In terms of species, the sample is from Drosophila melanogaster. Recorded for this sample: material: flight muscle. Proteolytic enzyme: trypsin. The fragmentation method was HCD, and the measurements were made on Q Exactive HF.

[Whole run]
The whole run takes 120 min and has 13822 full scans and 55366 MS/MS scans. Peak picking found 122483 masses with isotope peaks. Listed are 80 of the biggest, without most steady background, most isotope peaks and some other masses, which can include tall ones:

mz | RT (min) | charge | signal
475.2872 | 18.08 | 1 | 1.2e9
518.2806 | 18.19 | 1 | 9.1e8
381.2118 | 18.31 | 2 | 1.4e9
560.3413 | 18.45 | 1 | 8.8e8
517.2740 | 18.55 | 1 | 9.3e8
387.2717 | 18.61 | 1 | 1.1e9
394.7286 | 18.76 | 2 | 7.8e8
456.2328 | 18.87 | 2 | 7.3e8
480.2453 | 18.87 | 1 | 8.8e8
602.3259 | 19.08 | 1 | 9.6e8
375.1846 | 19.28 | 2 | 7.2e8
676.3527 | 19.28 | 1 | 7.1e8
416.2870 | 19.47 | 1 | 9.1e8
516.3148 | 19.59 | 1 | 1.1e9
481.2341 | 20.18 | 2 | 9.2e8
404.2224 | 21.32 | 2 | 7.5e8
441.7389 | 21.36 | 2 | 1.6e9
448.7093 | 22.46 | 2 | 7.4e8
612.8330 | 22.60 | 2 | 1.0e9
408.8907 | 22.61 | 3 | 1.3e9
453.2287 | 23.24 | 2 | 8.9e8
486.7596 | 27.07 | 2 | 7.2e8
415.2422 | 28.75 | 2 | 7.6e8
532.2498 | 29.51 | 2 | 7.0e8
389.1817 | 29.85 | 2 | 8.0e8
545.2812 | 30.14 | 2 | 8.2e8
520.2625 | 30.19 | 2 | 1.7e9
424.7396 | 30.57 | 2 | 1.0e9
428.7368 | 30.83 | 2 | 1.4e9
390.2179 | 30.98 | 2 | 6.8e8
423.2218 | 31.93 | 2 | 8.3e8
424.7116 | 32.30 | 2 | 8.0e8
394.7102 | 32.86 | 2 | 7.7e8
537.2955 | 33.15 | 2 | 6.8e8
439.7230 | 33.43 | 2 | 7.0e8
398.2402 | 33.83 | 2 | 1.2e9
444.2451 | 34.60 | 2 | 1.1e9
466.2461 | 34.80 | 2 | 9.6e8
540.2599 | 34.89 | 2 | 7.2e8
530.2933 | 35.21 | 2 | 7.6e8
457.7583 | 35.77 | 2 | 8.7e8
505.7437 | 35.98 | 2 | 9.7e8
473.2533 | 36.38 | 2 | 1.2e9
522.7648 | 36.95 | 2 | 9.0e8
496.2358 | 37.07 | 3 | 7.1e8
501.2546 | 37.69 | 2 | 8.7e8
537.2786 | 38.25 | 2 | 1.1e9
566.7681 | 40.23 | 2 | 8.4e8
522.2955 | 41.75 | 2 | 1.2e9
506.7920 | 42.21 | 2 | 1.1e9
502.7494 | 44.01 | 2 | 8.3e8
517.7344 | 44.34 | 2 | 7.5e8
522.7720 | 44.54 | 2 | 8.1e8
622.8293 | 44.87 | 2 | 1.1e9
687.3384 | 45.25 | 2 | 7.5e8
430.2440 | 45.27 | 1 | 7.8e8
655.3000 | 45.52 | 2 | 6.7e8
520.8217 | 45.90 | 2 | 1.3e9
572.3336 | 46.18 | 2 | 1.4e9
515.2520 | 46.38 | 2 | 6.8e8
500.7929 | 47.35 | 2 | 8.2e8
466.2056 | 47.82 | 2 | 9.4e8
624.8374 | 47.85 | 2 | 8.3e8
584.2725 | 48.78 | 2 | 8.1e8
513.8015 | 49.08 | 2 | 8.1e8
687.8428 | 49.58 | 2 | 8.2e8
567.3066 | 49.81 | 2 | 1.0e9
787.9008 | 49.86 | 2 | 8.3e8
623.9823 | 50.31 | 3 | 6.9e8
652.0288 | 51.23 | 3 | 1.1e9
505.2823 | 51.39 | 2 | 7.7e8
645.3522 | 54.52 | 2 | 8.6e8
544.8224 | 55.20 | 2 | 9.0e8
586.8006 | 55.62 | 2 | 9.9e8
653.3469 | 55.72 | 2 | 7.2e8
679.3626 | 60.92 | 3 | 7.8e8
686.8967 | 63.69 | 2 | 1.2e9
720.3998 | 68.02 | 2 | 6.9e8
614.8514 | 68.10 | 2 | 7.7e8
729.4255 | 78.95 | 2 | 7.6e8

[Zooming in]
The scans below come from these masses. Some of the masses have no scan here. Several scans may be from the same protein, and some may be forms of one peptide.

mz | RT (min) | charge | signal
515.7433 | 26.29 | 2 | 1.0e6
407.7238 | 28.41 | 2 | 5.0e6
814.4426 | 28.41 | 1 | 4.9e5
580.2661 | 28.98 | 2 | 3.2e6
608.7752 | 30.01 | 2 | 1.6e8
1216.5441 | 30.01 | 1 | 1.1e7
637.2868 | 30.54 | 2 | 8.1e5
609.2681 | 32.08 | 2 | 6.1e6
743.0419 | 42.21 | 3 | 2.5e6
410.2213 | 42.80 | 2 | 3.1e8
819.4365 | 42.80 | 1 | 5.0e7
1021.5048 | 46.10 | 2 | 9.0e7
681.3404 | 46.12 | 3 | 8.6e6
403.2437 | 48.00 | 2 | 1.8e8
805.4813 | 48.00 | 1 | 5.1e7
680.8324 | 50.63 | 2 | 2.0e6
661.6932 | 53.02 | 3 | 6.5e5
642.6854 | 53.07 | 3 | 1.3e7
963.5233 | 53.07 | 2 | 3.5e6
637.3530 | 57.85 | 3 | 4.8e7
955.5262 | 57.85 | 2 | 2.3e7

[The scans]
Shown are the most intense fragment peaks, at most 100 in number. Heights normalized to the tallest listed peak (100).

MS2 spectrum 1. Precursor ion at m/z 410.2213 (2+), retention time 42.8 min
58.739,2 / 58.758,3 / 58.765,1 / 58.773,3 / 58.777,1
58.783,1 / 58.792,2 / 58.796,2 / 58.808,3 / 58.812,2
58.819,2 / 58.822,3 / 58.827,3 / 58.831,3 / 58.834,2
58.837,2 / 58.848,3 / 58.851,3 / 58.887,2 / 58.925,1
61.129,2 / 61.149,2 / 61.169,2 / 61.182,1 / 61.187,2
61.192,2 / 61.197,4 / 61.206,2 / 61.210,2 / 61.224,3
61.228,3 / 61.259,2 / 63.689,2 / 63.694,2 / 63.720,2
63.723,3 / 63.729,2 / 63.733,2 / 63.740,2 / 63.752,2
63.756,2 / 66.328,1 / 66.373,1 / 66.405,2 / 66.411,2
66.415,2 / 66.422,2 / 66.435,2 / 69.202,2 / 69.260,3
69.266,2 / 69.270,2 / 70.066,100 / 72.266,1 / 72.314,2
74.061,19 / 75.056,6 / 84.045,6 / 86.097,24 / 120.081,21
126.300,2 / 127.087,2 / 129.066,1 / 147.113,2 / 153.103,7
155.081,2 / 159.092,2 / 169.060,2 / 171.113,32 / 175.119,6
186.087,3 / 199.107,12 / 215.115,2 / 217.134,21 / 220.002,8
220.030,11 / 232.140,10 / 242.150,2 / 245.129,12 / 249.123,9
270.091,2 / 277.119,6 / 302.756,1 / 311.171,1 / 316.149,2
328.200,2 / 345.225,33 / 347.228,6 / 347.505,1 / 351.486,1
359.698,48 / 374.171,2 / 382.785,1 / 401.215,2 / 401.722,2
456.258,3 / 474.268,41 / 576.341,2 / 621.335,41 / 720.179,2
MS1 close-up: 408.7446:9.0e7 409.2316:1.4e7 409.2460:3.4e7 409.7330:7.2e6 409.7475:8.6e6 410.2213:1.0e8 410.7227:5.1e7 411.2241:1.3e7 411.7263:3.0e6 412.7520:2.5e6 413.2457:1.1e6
Candidates, best first:
* TPFELGR	high, 99%
Peak identities: immonium P = 70.066; y6++ = 359.698; y4 = 474.268; y5 = 621.335; y3 = 345.225; a2 = 171.113; immonium L/I = 86.097; immonium F = 120.081; internal PF-CO = 217.134; a1 = 74.061; b2 = 199.107; internal PF = 245.129; y2 = 232.140; internal FE-CO = 249.123; y1 = 175.119; immonium E-H2O = 84.045; internal FE = 277.119; y4-H2O = 456.258; internal PFE = 374.171; p-H2O++ = 401.215; y3-NH3 = 328.200; y2-NH3 = 215.115; y5++ = 311.171

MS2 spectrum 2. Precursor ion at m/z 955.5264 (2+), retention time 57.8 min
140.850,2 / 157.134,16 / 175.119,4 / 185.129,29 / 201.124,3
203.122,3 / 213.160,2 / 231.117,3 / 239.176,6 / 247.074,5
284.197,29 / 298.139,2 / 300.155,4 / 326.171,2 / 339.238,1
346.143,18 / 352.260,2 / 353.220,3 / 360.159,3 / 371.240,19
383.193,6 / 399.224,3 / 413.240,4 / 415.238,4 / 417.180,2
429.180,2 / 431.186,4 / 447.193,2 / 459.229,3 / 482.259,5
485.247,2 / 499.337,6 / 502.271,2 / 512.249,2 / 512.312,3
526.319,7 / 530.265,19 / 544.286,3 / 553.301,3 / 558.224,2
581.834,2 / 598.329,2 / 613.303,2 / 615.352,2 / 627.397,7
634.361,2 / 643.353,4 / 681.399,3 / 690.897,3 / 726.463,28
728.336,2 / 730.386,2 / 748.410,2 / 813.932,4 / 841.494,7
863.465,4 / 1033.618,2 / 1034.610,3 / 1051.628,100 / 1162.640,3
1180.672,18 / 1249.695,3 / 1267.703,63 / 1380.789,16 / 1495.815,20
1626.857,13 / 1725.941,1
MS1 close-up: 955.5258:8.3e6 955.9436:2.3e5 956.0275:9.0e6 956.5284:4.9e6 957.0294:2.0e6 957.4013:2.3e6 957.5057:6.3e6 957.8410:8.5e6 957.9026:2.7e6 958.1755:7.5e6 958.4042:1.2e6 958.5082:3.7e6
Candidates, best first:
* ALVMDISEPLDVQKPVR	high, 99%
Peak identities: y9 = 1051.628; y11 = 1267.703; b3 = 284.197; b2 = 185.129; y6 = 726.463; y13 = 1495.815; y3 = 371.240; b5 = 530.265; y10 = 1180.672; internal VMD = 346.143; a2 = 157.134; y12 = 1380.789; y14 = 1626.857; y7 = 841.494; y9++ = 526.319; y5 = 627.397; y4 = 499.337; internal MD = 247.074; b6 = 643.353; y1 = 175.119; y15++ = 863.465; b4 = 415.238; y14++ = 813.932; internal LVMD = 459.229; internal MDI = 360.159; internal PLDVQK = 681.399; y9-NH3 = 1034.610; internal PLDVQ = 553.301; internal VM = 231.117; y12++ = 690.897; internal VM-CO = 203.122; internal IS = 201.124; y11-H2O = 1249.695; b5-H2O = 512.249; a5 = 502.271; a6 = 615.352; y13++ = 748.410; internal LV = 213.160; internal PLD = 326.171; b7 = 730.386; y11++ = 634.361; y10-H2O++ = 581.834; y9-H2O = 1033.618; internal MDIS = 447.193

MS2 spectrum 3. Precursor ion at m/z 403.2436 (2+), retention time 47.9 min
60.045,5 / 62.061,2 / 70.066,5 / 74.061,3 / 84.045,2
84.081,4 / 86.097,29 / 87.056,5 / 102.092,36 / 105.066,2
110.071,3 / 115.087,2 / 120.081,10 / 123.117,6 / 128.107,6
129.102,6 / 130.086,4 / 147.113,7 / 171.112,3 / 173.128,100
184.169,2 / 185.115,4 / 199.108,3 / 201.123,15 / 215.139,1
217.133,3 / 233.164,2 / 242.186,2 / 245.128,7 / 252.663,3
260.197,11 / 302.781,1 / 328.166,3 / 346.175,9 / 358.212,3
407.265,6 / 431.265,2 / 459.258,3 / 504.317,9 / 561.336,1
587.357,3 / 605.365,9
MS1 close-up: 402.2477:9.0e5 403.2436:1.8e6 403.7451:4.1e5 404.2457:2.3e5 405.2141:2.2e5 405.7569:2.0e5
Candidates, best first:
* SITPFLK	high, 99%
Peak identities: a2 = 173.128; immonium L/I = 86.097; b2 = 201.123; y2 = 260.197; immonium F = 120.081; y4 = 504.317; internal TPF = 346.175; y5 = 605.365; y1 = 147.113; internal PF = 245.128; y3 = 407.265; y1-H2O = 129.102; immonium P = 70.066; a1 = 60.045; immonium K-NH3 = 84.081; y1-NH3 = 130.086; internal PFL = 358.212; internal TPF-H2O = 328.166; internal PF-CO = 217.133; internal ITPF = 459.258; immonium T = 74.061; internal TP = 199.108; y5-H2O = 587.357; y4++ = 252.663; internal TP-CO = 171.112; y2-H2O = 242.186; internal IT = 215.139

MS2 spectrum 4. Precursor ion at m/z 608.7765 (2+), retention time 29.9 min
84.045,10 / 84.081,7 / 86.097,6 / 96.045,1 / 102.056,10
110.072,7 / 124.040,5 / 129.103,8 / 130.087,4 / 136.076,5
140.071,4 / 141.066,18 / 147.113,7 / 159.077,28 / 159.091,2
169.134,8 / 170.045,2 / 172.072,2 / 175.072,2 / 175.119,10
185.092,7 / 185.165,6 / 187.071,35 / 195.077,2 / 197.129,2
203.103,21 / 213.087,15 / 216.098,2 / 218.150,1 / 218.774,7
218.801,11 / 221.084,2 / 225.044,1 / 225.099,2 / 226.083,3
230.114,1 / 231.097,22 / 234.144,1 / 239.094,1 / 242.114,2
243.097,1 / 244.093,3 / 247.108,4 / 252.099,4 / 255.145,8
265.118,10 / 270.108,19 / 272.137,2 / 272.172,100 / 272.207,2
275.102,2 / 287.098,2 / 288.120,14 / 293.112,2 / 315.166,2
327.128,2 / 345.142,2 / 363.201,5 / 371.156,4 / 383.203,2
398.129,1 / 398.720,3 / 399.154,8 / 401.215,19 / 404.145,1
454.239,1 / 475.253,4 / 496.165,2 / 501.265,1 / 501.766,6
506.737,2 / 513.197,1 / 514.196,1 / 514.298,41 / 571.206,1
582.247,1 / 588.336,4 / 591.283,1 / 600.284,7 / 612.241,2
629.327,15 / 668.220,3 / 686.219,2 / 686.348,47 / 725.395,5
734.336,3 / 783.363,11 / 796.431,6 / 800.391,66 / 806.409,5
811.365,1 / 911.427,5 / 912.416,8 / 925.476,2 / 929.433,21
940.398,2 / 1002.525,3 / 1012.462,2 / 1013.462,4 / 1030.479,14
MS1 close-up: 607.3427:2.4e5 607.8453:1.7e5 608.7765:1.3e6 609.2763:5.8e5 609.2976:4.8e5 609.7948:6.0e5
Candidates, best first:
* GETENGDIEPR	high, 99%
Peak identities: y2 = 272.172; y7 = 800.391; y6 = 686.348; y4 = 514.298; b2 = 187.071; a2 = 159.077; internal ET = 231.097; internal ET-CO = 203.103; y8 = 929.433; y3 = 401.215; b3-H2O = 270.108; y5 = 629.327; internal ET-H2O = 213.087; b3 = 288.120; y9 = 1030.479; y7-NH3 = 783.363; immonium E-H2O = 84.045; y1 = 175.119; immonium E = 102.056; y2-NH3 = 255.145; b4-H2O = 399.154; immonium L/I = 86.097; y8-H2O = 911.427; y9-NH3 = 1013.462; internal EN-H2O = 226.083; internal EN = 244.093; internal TEN = 345.142; y3-H2O = 383.203; internal EN-CO = 216.098; internal TEN-H2O = 327.128; internal NG = 172.072; y9-H2O++ = 506.737; y9-H2O = 1012.462; internal NGD = 287.098; y5++ = 315.166; b5-H2O = 513.197
Likely interfering peptide: EYEAHIEQAK, charge 2, m/z 609.29; its peaks: y1 = 147.113; y2 = 218.150; b2 = 293.112; y4 = 475.253; y5 = 588.336; y6 = 725.395; y7 = 796.431; y8 = 925.476

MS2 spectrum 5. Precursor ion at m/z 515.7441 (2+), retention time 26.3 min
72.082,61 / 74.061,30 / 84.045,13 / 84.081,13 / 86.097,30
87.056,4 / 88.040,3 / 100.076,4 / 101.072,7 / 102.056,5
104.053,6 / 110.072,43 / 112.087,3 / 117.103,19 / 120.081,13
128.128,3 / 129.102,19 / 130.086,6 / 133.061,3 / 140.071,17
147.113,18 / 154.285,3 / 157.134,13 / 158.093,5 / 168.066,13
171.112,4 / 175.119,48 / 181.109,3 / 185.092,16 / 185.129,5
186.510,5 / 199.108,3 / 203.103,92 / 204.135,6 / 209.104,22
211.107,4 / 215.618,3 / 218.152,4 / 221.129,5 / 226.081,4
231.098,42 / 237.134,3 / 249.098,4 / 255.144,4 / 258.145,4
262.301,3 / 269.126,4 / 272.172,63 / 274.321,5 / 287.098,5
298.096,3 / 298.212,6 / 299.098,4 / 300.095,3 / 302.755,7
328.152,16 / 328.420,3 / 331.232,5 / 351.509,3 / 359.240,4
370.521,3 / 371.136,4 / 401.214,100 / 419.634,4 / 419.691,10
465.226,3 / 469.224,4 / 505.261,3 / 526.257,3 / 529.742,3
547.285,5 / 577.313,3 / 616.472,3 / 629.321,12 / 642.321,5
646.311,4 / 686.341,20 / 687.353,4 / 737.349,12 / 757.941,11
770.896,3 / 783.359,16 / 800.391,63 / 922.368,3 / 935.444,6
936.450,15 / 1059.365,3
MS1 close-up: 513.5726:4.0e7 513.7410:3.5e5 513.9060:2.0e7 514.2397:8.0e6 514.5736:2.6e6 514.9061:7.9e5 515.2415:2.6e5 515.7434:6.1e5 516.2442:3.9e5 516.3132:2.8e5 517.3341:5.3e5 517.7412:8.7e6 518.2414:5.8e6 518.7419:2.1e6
Compared with scan 4, the neutral mass is about 186.06 Da lighter. The peaks in common include that scan's y1, y2, y3, y5, y6 and y7.
Candidates, best first:
* TENGDIEPR	high, 99%
Peak identities: y3 = 401.214; a2 = 203.103; y7 = 800.391; y2 = 272.172; y1 = 175.119; b2 = 231.098; a1 = 74.061; immonium L/I = 86.097; y6 = 686.341; y7-NH3 = 783.359; immonium E-H2O = 84.045; y5 = 629.321; immonium E = 102.056; internal NGD = 287.098; y1-NH3 = 158.093; immonium N = 87.056; y2-NH3 = 255.144; immonium D = 88.040; immonium R-NH3 = 112.087

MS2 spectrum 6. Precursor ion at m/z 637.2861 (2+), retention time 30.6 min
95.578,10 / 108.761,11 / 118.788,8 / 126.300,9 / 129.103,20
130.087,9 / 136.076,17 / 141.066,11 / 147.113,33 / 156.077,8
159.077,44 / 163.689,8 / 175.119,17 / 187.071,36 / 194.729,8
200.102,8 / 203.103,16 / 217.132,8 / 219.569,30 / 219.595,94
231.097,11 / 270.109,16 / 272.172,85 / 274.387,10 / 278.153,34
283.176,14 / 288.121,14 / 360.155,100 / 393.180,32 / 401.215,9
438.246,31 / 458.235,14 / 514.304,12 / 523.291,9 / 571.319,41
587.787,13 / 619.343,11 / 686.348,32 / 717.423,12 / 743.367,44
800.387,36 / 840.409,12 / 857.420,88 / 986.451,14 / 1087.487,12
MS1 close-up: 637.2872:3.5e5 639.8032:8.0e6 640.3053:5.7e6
Compared with scan 4, the neutral mass is about 57.02 Da heavier. The peaks in common include that scan's b2, b3, y1 and y2. Moved by the same mass: that scan's y3 to 458.235, y4 to 571.319, y5 to 686.348, y6 to 743.367, y8 to 986.451.
Candidates, best first:
* GETENGDIE(cam)PR	medium, 70%
Peak identities: y2 = 272.172; a2 = 159.077; y6 = 743.367; y4 = 571.319; b2 = 187.071; y5 = 686.348; y1 = 175.119; internal ET-CO = 203.103; b3-H2O = 270.109; y3 = 458.235; b3 = 288.121; y8 = 986.451; internal ET = 231.097

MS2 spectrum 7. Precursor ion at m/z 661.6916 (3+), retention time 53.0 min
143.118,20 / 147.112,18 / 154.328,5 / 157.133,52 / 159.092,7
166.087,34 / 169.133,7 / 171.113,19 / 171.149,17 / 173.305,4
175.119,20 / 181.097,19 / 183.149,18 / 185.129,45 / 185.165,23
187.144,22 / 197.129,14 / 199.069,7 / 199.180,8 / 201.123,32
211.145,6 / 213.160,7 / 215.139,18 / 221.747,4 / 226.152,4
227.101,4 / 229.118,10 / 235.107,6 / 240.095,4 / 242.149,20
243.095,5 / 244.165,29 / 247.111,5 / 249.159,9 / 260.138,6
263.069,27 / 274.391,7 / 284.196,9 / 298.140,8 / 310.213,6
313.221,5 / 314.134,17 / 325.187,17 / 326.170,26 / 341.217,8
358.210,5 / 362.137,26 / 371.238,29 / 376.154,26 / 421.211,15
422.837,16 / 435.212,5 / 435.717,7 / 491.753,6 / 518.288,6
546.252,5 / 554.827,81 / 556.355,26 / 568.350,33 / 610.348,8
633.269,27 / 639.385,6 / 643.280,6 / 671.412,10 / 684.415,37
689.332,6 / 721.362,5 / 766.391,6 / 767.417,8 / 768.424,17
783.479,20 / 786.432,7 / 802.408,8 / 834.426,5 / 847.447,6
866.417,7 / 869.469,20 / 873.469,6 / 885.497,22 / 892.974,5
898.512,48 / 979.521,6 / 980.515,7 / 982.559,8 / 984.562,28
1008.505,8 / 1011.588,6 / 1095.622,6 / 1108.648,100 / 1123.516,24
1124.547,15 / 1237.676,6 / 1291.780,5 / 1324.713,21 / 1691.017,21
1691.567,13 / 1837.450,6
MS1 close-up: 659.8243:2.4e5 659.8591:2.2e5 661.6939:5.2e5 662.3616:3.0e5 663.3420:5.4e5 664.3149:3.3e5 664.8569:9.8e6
Against scan 2, this peptide measures about 73.01 Da heavier. The peaks in common include that scan's b2, b3, y1 and y3.
Candidates, best first:
* ALVM(ox)DISEPLDVQK(cam)PVR	fairly high, 90%
Peak identities: y9 = 1108.648; y9++ = 554.827; a2 = 157.133; y7 = 898.512; b2 = 185.129; y5 = 684.415; y3 = 371.238; internal PLD = 326.170; internal VM(ox)D = 362.137; y4 = 556.355; internal M(ox)DI = 376.154; y11 = 1324.713; y6 = 783.479; y1 = 175.119; internal SEP = 314.134; b3 = 284.196; y10-H2O++ = 610.348; y10 = 1237.676; y8 = 1011.588; b5 = 546.252

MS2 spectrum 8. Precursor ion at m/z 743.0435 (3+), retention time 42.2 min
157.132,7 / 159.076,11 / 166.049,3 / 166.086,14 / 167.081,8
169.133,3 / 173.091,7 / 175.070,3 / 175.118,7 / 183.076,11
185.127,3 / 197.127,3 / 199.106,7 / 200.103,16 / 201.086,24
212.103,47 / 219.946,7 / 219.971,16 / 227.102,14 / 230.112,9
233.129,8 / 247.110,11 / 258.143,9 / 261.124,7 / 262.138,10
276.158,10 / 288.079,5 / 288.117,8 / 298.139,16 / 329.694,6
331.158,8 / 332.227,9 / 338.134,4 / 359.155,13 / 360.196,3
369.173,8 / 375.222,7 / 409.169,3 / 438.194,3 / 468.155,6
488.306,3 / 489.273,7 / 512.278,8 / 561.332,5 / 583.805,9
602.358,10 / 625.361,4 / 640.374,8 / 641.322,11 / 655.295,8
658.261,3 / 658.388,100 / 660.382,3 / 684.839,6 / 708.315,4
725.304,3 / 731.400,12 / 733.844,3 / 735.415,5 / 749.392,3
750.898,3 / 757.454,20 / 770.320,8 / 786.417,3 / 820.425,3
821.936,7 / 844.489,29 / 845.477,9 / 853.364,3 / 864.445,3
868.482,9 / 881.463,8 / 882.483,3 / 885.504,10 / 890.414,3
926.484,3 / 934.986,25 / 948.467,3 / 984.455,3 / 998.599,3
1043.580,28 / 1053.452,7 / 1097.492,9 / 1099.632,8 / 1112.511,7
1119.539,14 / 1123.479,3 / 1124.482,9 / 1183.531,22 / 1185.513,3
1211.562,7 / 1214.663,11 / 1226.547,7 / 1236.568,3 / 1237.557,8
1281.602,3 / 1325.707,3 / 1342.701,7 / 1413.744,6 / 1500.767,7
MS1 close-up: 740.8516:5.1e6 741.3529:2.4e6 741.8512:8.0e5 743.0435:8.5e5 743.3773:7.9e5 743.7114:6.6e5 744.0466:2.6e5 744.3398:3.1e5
Candidates, best first:
* ASAEPEAASAQDTLQVPTQK(cam)K	medium, 70%
* ASAEPEAASAQDTLQVPTQKK(cam)	very low, 5%
Peak identities, assuming the first: y5 = 658.388; b3-H2O = 212.103; y17++ = 934.986; y6 = 757.454; internal AEP = 298.139; b4 = 359.155; b2 = 159.076; y10 = 1214.663; y7 = 885.504; y7-NH3 = 868.482; b3 = 230.112; y2 = 332.227; y9 = 1099.632; internal SAE = 288.117; y5-H2O = 640.374; internal PEAA = 369.173; a4 = 331.158; internal PTQK(cam) = 512.278; y15++ = 821.936; y11 = 1342.701; y13 = 1500.767; y12 = 1413.744; y5++ = 329.694; y4 = 561.332; b5-H2O = 438.194; y8 = 998.599; y17-NH3++ = 926.484; y13++ = 750.898; y14++ = 786.417; y11-NH3 = 1325.707

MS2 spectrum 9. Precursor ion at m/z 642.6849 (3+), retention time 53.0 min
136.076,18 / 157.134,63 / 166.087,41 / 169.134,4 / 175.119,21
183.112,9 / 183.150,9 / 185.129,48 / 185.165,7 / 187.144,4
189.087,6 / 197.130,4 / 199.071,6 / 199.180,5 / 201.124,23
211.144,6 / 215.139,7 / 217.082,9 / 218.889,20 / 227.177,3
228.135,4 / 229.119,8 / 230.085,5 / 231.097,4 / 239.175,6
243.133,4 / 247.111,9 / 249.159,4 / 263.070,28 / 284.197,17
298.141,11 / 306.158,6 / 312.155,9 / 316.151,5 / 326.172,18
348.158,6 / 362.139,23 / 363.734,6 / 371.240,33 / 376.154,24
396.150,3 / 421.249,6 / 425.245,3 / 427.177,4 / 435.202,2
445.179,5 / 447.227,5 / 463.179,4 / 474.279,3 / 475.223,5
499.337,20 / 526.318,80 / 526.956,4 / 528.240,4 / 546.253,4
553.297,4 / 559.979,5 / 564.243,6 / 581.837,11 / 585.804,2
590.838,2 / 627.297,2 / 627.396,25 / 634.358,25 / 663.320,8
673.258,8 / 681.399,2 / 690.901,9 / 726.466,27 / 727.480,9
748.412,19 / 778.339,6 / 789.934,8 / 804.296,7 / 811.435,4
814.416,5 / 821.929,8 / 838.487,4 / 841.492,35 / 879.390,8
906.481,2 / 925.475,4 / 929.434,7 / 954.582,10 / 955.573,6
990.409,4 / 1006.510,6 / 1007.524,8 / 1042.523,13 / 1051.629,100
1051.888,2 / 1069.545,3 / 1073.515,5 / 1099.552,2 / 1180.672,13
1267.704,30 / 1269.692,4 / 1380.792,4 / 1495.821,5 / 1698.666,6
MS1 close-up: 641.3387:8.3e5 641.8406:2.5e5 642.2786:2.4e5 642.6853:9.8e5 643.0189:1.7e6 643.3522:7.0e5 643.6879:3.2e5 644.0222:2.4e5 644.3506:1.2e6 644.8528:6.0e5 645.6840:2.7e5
Relative to scan 7, the neutral mass is about 57.02 Da lighter. Recurring here: that scan's b2, b3, y1 and y3. Moved by the same mass: scan 7's y4 to 499.337, y5 to 627.396, y6 to 726.466, y7 to 841.492, y8 to 954.582.
Candidates, best first:
* ALVM(ox)DISEPLDVQKPVR	high, 99%
Peak identities: y9 = 1051.629; y9++ = 526.318; a2 = 157.134; b2 = 185.129; y7 = 841.492; y3 = 371.240; y11 = 1267.704; internal M(ox)D = 263.070; y6 = 726.466; y11++ = 634.358; y5 = 627.396; internal M(ox)DI = 376.154; internal IS = 201.124; internal VM(ox)D = 362.139; y1 = 175.119; y4 = 499.337; y13++ = 748.412; internal PLD = 326.172; b3 = 284.197; y10 = 1180.672; internal DIS-H2O = 298.141; y10-H2O++ = 581.837; y8 = 954.582; y12++ = 690.901; internal PL-CO = 183.150; internal VM(ox) = 247.111; internal IS-H2O = 183.112; internal SE = 217.082; y14++ = 821.929; internal DI = 229.119; y14-CH4SO++ = 789.934; internal SE-CO = 189.087; internal SE-H2O = 199.071; y7++ = 421.249; internal PL = 211.144; y6++ = 363.734; y13 = 1495.821; internal DIS = 316.151; internal LVM(ox)D = 475.223; internal PV-CO = 169.134; internal PLDVQ = 553.297; internal VQ = 228.135; y12 = 1380.792; internal PV = 197.130; y10++ = 590.838; internal PLDVQK = 681.399

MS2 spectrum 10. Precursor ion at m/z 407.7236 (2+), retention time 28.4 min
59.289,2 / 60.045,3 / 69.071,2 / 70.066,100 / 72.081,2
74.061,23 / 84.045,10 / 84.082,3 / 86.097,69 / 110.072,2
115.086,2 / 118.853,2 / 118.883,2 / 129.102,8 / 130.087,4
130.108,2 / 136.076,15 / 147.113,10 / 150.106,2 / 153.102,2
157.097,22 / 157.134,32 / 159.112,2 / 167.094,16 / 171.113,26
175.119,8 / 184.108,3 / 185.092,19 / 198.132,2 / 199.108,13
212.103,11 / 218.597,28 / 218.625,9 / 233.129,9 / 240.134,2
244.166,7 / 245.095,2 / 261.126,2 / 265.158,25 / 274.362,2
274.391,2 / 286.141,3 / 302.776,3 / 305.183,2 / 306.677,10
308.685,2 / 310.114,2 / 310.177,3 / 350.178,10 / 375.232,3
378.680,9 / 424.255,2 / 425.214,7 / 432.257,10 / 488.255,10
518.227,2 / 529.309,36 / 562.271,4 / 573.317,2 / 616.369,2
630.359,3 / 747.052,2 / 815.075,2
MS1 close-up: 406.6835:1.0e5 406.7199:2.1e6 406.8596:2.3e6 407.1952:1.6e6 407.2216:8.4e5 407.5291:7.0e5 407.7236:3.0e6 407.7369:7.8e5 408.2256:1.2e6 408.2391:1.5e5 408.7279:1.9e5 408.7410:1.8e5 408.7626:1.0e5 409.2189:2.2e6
Candidates, best first:
* SPTPGSLR	fairly high, 95%
Peak identities: immonium P = 70.066; immonium L/I = 86.097; y5 = 529.309; internal PT-CO = 171.113; y5++ = 265.158; immonium T = 74.061; a2 = 157.097; b2 = 185.092; internal PT = 199.108; y4 = 432.257; y6-H2O++ = 306.677; y1 = 175.119; a1 = 60.045; y6 = 630.359; b3 = 286.141; y3 = 375.232

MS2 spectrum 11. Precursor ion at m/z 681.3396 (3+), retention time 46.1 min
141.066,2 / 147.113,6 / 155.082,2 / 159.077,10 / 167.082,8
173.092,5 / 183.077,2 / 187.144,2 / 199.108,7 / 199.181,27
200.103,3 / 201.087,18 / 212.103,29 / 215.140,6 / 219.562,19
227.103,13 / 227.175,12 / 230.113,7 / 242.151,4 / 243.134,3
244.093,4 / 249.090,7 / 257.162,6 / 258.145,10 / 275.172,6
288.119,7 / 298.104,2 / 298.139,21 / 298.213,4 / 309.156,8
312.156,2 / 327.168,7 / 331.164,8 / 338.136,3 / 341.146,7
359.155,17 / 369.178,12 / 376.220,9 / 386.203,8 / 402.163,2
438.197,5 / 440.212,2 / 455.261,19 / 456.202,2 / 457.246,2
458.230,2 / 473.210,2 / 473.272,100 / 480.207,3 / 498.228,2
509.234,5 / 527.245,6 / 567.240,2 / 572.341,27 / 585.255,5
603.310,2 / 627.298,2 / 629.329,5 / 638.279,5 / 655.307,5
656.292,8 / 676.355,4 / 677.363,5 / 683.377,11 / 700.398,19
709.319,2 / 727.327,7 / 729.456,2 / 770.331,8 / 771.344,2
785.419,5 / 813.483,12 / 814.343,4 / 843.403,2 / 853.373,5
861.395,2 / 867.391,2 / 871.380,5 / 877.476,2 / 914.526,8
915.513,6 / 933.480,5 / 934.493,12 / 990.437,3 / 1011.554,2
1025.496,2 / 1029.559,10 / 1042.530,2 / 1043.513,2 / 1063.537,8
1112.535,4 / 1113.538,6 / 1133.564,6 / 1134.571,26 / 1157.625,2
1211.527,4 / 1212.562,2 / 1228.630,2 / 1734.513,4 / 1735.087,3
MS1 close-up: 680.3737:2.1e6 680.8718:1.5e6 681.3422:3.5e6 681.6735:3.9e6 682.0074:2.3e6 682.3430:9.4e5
Candidates, best first:
* ASAEPEAASAQDTLQVPTQK	high, 99%
Peak identities: y4 = 473.272; b3-H2O = 212.103; y5 = 572.341; internal AEP = 298.139; y6 = 700.398; y4-H2O = 455.261; internal AE = 201.087; b4 = 359.155; internal EP = 227.103; internal PEAA = 369.178; y7 = 813.483; y6-NH3 = 683.377; y2-NH3 = 258.145; b2 = 159.077; y9 = 1029.559; y3 = 376.220; y8 = 914.526; b7 = 656.292; a4 = 331.164; internal PTQ-H2O = 309.156; internal PTQ = 327.168; b3 = 230.113; internal PT = 199.108; b4-H2O = 341.146; b8 = 727.327; internal SAE = 288.119; y2 = 275.172; internal TL = 215.140; y1 = 147.113; y2-H2O = 257.162; internal PEAASA = 527.245; y18-H2O++ = 933.480; b6 = 585.255; b7-H2O = 638.279; internal AE-CO = 173.092; b5-H2O = 438.197; internal LQ = 242.151; internal QD = 244.093; b13-H2O = 1211.527; internal AQ = 200.103; b2-H2O = 141.066; internal AE-H2O = 183.077; y10 = 1157.625; internal TL-CO = 187.144; b8-H2O = 709.319; b10-H2O = 867.391; b5 = 456.202; b6-H2O = 567.240; y9-H2O = 1011.554; internal SAQD = 402.163

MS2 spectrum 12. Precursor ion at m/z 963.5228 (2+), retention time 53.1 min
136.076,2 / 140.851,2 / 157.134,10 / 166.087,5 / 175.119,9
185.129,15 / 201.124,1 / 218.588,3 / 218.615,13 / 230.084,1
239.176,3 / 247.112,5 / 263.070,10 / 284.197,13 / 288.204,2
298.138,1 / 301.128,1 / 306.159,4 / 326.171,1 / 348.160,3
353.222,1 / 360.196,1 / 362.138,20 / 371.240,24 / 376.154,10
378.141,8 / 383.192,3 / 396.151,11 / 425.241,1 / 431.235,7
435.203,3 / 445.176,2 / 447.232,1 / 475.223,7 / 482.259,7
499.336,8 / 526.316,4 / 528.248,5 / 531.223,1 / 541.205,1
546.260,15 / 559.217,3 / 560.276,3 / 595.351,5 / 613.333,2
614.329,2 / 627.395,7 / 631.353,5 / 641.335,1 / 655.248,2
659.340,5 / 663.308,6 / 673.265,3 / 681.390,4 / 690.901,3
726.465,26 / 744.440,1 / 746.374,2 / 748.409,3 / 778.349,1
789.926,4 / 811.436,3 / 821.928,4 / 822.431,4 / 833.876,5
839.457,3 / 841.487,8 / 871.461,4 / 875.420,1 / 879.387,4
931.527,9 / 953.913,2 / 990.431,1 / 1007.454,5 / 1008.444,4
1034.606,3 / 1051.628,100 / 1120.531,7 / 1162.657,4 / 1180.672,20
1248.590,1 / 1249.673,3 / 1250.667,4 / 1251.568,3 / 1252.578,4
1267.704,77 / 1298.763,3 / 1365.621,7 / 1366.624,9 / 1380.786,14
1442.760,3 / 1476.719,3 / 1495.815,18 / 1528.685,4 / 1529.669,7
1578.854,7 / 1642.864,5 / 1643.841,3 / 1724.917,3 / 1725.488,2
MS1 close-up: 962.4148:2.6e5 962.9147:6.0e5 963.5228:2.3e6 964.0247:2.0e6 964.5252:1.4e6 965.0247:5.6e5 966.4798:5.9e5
The same neutral mass as scan 9, in a different charge state and at about the same time. Shared peaks include scan 9's y9++, y10, y11, y12, y12++, y13, y13++ and y14++.
Candidates, best first:
* ALVM(ox)DISEPLDVQKPVR	high, 99%
Peak identities: y9 = 1051.628; y11 = 1267.704; y6 = 726.465; y3 = 371.240; y10 = 1180.672; internal VM(ox)D = 362.138; y13 = 1495.815; b5 = 546.260; b2 = 185.129; y12 = 1380.786; b3 = 284.197; internal M(ox)DI = 376.154; a2 = 157.134; internal M(ox)D = 263.070; y1 = 175.119; p-CH4SO++ = 931.527; y7 = 841.487; y4 = 499.336; internal LVM(ox)D = 475.223; y5 = 627.395; y14-CH4SO = 1578.854; b4 = 431.235; b5-CH4SO = 482.259; internal VM(ox) = 247.112; b6 = 659.340; y14 = 1642.864; a6 = 631.353; b5-H2O = 528.248; y14++ iso1 = 822.431; y14-CH4SO++ = 789.926; y10-H2O = 1162.657; internal PLDVQK = 681.390; y15++ = 871.461; y14++ = 821.928; y9++ = 526.316; y11-NH3 = 1250.667; y13++ = 748.409; y9-NH3 = 1034.606; y12++ = 690.901; b7 = 746.374; b8 = 875.420; internal IS = 201.124; b6-H2O = 641.335; internal PLD = 326.171; internal PLDV = 425.241; internal LVM(ox) = 360.196

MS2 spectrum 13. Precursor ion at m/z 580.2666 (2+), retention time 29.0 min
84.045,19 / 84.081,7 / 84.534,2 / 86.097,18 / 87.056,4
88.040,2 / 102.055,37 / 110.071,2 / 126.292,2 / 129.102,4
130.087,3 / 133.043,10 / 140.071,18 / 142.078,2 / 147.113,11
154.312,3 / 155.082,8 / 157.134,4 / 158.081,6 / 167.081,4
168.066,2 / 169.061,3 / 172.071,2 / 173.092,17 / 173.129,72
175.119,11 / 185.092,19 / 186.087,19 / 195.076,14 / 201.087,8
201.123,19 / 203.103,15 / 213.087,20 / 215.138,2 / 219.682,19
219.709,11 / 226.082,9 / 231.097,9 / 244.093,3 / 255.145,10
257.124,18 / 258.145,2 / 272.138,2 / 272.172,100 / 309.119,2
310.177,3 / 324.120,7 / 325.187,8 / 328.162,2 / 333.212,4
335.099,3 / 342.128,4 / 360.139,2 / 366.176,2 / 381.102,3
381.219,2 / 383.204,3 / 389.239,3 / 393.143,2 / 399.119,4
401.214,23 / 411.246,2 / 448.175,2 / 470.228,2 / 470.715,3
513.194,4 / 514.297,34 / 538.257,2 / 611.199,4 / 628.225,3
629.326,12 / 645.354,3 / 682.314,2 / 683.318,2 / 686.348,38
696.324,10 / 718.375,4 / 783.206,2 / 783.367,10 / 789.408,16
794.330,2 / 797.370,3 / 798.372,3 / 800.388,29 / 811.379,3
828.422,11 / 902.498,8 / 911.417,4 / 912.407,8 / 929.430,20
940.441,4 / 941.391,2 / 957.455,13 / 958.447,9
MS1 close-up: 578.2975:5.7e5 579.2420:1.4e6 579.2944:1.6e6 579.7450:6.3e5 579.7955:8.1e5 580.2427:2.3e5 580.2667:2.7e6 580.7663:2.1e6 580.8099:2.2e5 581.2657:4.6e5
Compared with scan 4, this peptide measures about 57.02 Da lighter. Recurring here: that scan's y1, y2, y3, y4, y5, y6, y7 and y8. Shifted by that mass: that scan's b3 to 231.097 (b2 here).
Candidates, best first:
* ETENGDIEPR	high, 99%
Peak identities: y2 = 272.172; y6 = 686.348; a1 = 102.055; y4 = 514.297; y7 = 800.388; y3 = 401.214; y8 = 929.430; b2-H2O = 213.087; immonium E-H2O = 84.045; immonium L/I = 86.097; a2 = 203.103; y5 = 629.326; y1 = 175.119; y7-NH3 = 783.367; y2-NH3 = 255.145; internal EN-H2O = 226.082; b2 = 231.097; y8-NH3 = 912.407; immonium N = 87.056; b3-H2O = 342.128; y8-H2O = 911.417; b5-H2O = 513.194; y3-H2O = 383.204; internal EN = 244.093; b6-H2O = 628.225; b3 = 360.139; internal NG = 172.071; immonium D = 88.040

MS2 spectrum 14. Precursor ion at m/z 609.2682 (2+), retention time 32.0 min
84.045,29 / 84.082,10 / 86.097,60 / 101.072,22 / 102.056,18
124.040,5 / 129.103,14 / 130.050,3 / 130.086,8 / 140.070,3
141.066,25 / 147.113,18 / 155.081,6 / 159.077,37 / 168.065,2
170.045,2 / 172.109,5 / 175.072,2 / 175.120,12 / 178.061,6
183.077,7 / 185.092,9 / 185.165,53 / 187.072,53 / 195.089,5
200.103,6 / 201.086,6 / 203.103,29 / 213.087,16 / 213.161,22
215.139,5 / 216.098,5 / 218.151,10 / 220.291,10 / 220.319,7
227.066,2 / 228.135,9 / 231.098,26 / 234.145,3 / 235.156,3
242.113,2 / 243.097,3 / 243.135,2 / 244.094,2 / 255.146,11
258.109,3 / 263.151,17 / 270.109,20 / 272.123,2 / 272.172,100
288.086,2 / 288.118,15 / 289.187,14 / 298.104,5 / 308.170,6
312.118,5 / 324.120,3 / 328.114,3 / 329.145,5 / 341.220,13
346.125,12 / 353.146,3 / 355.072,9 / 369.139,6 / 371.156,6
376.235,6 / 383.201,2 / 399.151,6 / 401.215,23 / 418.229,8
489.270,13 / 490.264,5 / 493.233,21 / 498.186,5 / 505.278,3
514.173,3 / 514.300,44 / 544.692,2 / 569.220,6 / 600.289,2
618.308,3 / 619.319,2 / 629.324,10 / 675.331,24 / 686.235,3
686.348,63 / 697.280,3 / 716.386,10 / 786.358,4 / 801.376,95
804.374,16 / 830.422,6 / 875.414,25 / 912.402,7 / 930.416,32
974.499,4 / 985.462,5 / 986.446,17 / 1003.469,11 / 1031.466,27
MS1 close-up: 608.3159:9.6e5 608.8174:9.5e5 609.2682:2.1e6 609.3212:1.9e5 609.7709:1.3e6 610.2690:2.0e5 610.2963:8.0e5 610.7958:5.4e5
Relative to scan 4, the neutral mass is about 0.98 Da heavier. Shared peaks include that scan's b2, b3, y1, y2, y3, y4, y5 and y6. Moved by the same mass: that scan's y7 to 801.376, y8 to 930.416, y9 to 1031.466.
Candidates, best first:
* GETEN(deam)GDIEPR	high, 99%
Peak identities: y2 = 272.172; y7 = 801.376; y6 = 686.348; immonium L/I = 86.097; b2 = 187.072; y4 = 514.300; a2 = 159.077; y8 = 930.416; immonium E-H2O = 84.045; internal ET-CO = 203.103; y9 = 1031.466; internal ET = 231.098; y3 = 401.215; b3-H2O = 270.109; immonium E = 102.056; internal ET-H2O = 213.087; b3 = 288.118; internal TEN(deam) = 346.125; y1 = 175.120; y2-NH3 = 255.146; y5 = 629.324; y8-H2O = 912.402; b4-H2O = 399.151; internal IE-CO = 215.139; internal TEN(deam)-H2O = 328.114; b5-H2O = 514.173; internal N(deam)GD = 288.086; internal IE = 243.135; y3-H2O = 383.201

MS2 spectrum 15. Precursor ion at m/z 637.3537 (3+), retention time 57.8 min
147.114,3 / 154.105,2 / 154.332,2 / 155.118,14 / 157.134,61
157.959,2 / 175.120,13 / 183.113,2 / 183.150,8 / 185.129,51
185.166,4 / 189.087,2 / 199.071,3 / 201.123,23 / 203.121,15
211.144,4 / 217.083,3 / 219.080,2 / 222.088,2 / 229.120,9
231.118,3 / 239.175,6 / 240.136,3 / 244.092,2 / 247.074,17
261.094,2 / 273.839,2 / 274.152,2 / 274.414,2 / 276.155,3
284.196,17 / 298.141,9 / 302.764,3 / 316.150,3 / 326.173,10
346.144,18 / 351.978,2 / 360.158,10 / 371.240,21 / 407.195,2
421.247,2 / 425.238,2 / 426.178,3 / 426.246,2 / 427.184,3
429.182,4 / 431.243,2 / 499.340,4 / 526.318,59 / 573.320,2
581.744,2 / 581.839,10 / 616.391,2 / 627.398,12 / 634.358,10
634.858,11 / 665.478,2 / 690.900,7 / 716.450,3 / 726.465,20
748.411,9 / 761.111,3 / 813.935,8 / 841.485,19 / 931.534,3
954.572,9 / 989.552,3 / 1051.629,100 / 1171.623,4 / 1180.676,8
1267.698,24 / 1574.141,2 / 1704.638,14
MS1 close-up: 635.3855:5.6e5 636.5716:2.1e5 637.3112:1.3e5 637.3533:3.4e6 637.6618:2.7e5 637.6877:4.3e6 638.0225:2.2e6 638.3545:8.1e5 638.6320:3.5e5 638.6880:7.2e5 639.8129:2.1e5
Same neutral mass as scan 2, at another charge and at about the same time. The peaks in common include scan 2's y9, y9++, y10, y11, y11++, y12++, y13++ and y14++.
Candidates, best first:
* ALVMDISEPLDVQKPVR	high, 99%
Peak identities: y9 = 1051.629; a2 = 157.134; y9++ = 526.318; b2 = 185.129; y11 = 1267.698; internal IS = 201.123; y3 = 371.240; y6 = 726.465; y7 = 841.485; internal VMD = 346.144; b3 = 284.196; internal MD = 247.074; internal VM-CO = 203.121; y1 = 175.120; y5 = 627.398; y11++ iso1 = 634.858; y10-H2O++ = 581.839; y11++ = 634.358; internal MDI = 360.158; internal PLD = 326.173; internal DIS-H2O = 298.141; internal DI = 229.120; y13++ = 748.411; y8 = 954.572; y14++ = 813.935; internal PL-CO = 183.150; y10 = 1180.676; y12++ = 690.900; y4 = 499.340; internal PL = 211.144; internal VM = 231.118; internal SE = 217.083; internal DIS = 316.150; internal SE-H2O = 199.071; internal IS-H2O = 183.113; y7++ = 421.247; internal SE-CO = 189.087; internal PLDV = 425.238; internal MD-CO = 219.080

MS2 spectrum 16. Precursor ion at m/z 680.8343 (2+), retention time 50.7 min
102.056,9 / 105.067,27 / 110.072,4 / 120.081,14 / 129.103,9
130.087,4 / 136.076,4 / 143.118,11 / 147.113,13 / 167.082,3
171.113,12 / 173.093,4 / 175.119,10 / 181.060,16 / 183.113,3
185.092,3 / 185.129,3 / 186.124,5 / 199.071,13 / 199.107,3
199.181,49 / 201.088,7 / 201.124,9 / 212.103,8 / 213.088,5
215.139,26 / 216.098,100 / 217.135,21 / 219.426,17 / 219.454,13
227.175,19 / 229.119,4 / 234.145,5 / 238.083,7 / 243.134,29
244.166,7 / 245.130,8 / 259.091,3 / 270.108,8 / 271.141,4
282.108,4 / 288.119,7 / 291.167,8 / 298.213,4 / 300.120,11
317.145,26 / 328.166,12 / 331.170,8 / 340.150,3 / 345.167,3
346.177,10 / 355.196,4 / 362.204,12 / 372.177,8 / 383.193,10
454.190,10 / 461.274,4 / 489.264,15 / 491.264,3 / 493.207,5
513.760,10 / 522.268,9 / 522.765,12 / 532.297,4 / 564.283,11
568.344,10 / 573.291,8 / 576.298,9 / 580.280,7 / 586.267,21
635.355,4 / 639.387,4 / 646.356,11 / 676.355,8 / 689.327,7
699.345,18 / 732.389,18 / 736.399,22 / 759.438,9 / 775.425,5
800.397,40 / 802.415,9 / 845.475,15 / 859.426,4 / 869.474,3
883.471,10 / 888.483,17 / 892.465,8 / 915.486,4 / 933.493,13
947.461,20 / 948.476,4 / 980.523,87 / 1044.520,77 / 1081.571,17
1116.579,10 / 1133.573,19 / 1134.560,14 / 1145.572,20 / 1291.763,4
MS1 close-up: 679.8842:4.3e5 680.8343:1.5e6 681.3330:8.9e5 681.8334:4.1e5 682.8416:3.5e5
Candidates, best first:
* SQTPFTLYM(ox)TR	high, 99%
Peak identities: b2 = 216.098; y8-CH4SO = 980.523; y8 = 1044.520; y6 = 800.397; b3 = 317.145; y6-CH4SO = 736.399; y4 = 586.267; y7 = 947.461; y9 = 1145.572; y5 = 699.345; y9-CH4SO = 1081.571; immonium F = 120.081; b2-NH3 = 199.071; y8++ = 522.765; internal TPF-H2O = 328.166; y9-H2O++ = 564.283; b3-NH3 = 300.120; y7-CH4SO = 883.471; y8-H2O++ = 513.760; internal TPF = 346.177; y1 = 175.119; y4-CH4SO = 522.268; y9++ = 573.291; y5-CH4SO = 635.355; immonium Y = 136.076
Likely interfering peptide: EASLILGVSPSASK, charge 2, m/z 679.88; its peaks: y1 = 147.113; b2 = 201.088; y2 = 234.145; b3 = 288.119; y5 = 489.264; y6 = 576.298; y8 = 732.389; y9 = 845.475

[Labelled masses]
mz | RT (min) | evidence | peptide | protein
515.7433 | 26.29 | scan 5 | TENGDIEPR | Strn-Mlck
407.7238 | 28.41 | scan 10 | SPTPGSLR | Strn-Mlck
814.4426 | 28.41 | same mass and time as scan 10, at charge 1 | SPTPGSLR | Strn-Mlck
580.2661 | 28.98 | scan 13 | ETENGDIEPR | Strn-Mlck
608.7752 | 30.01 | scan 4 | GETENGDIEPR | Strn-Mlck
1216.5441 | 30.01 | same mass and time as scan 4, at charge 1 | GETENGDIEPR | Strn-Mlck
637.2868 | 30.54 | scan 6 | GETENGDIE(cam)PR (uncertain) | Strn-Mlck, if the peptide is right
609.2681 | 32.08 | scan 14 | GETEN(deam)GDIEPR | Strn-Mlck
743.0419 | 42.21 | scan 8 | ASAEPEAASAQDTLQVPTQK(cam)K (uncertain) | Strn-Mlck, if the peptide is right
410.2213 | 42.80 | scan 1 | TPFELGR | Strn-Mlck
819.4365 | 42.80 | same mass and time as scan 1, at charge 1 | TPFELGR | Strn-Mlck
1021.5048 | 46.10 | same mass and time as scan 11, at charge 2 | ASAEPEAASAQDTLQVPTQK | Strn-Mlck
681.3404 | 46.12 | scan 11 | ASAEPEAASAQDTLQVPTQK | Strn-Mlck
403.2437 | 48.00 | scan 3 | SITPFLK | Strn-Mlck
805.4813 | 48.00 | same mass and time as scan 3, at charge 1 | SITPFLK | Strn-Mlck
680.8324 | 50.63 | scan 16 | SQTPFTLYM(ox)TR | Strn-Mlck
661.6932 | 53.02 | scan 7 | ALVM(ox)DISEPLDVQK(cam)PVR | Strn-Mlck
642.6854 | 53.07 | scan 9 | ALVM(ox)DISEPLDVQKPVR | Strn-Mlck
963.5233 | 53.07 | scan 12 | ALVM(ox)DISEPLDVQKPVR | Strn-Mlck
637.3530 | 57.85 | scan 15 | ALVMDISEPLDVQKPVR | Strn-Mlck
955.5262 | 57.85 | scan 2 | ALVMDISEPLDVQKPVR | Strn-Mlck

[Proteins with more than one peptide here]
- Scans 1, 2, 3, 4, 5, 7, 9, 10, 11, 12, 13, 14, 15 and 16: 9 peptides of Stretchin-Mlck, isoform R (Strn-Mlck, A1ZA73). These scans cover residues 2-32, 38-45, 56-66, 76-82, 89-95 and 111-127 of its 1918 residues. Scans 6 and 8 may belong here too.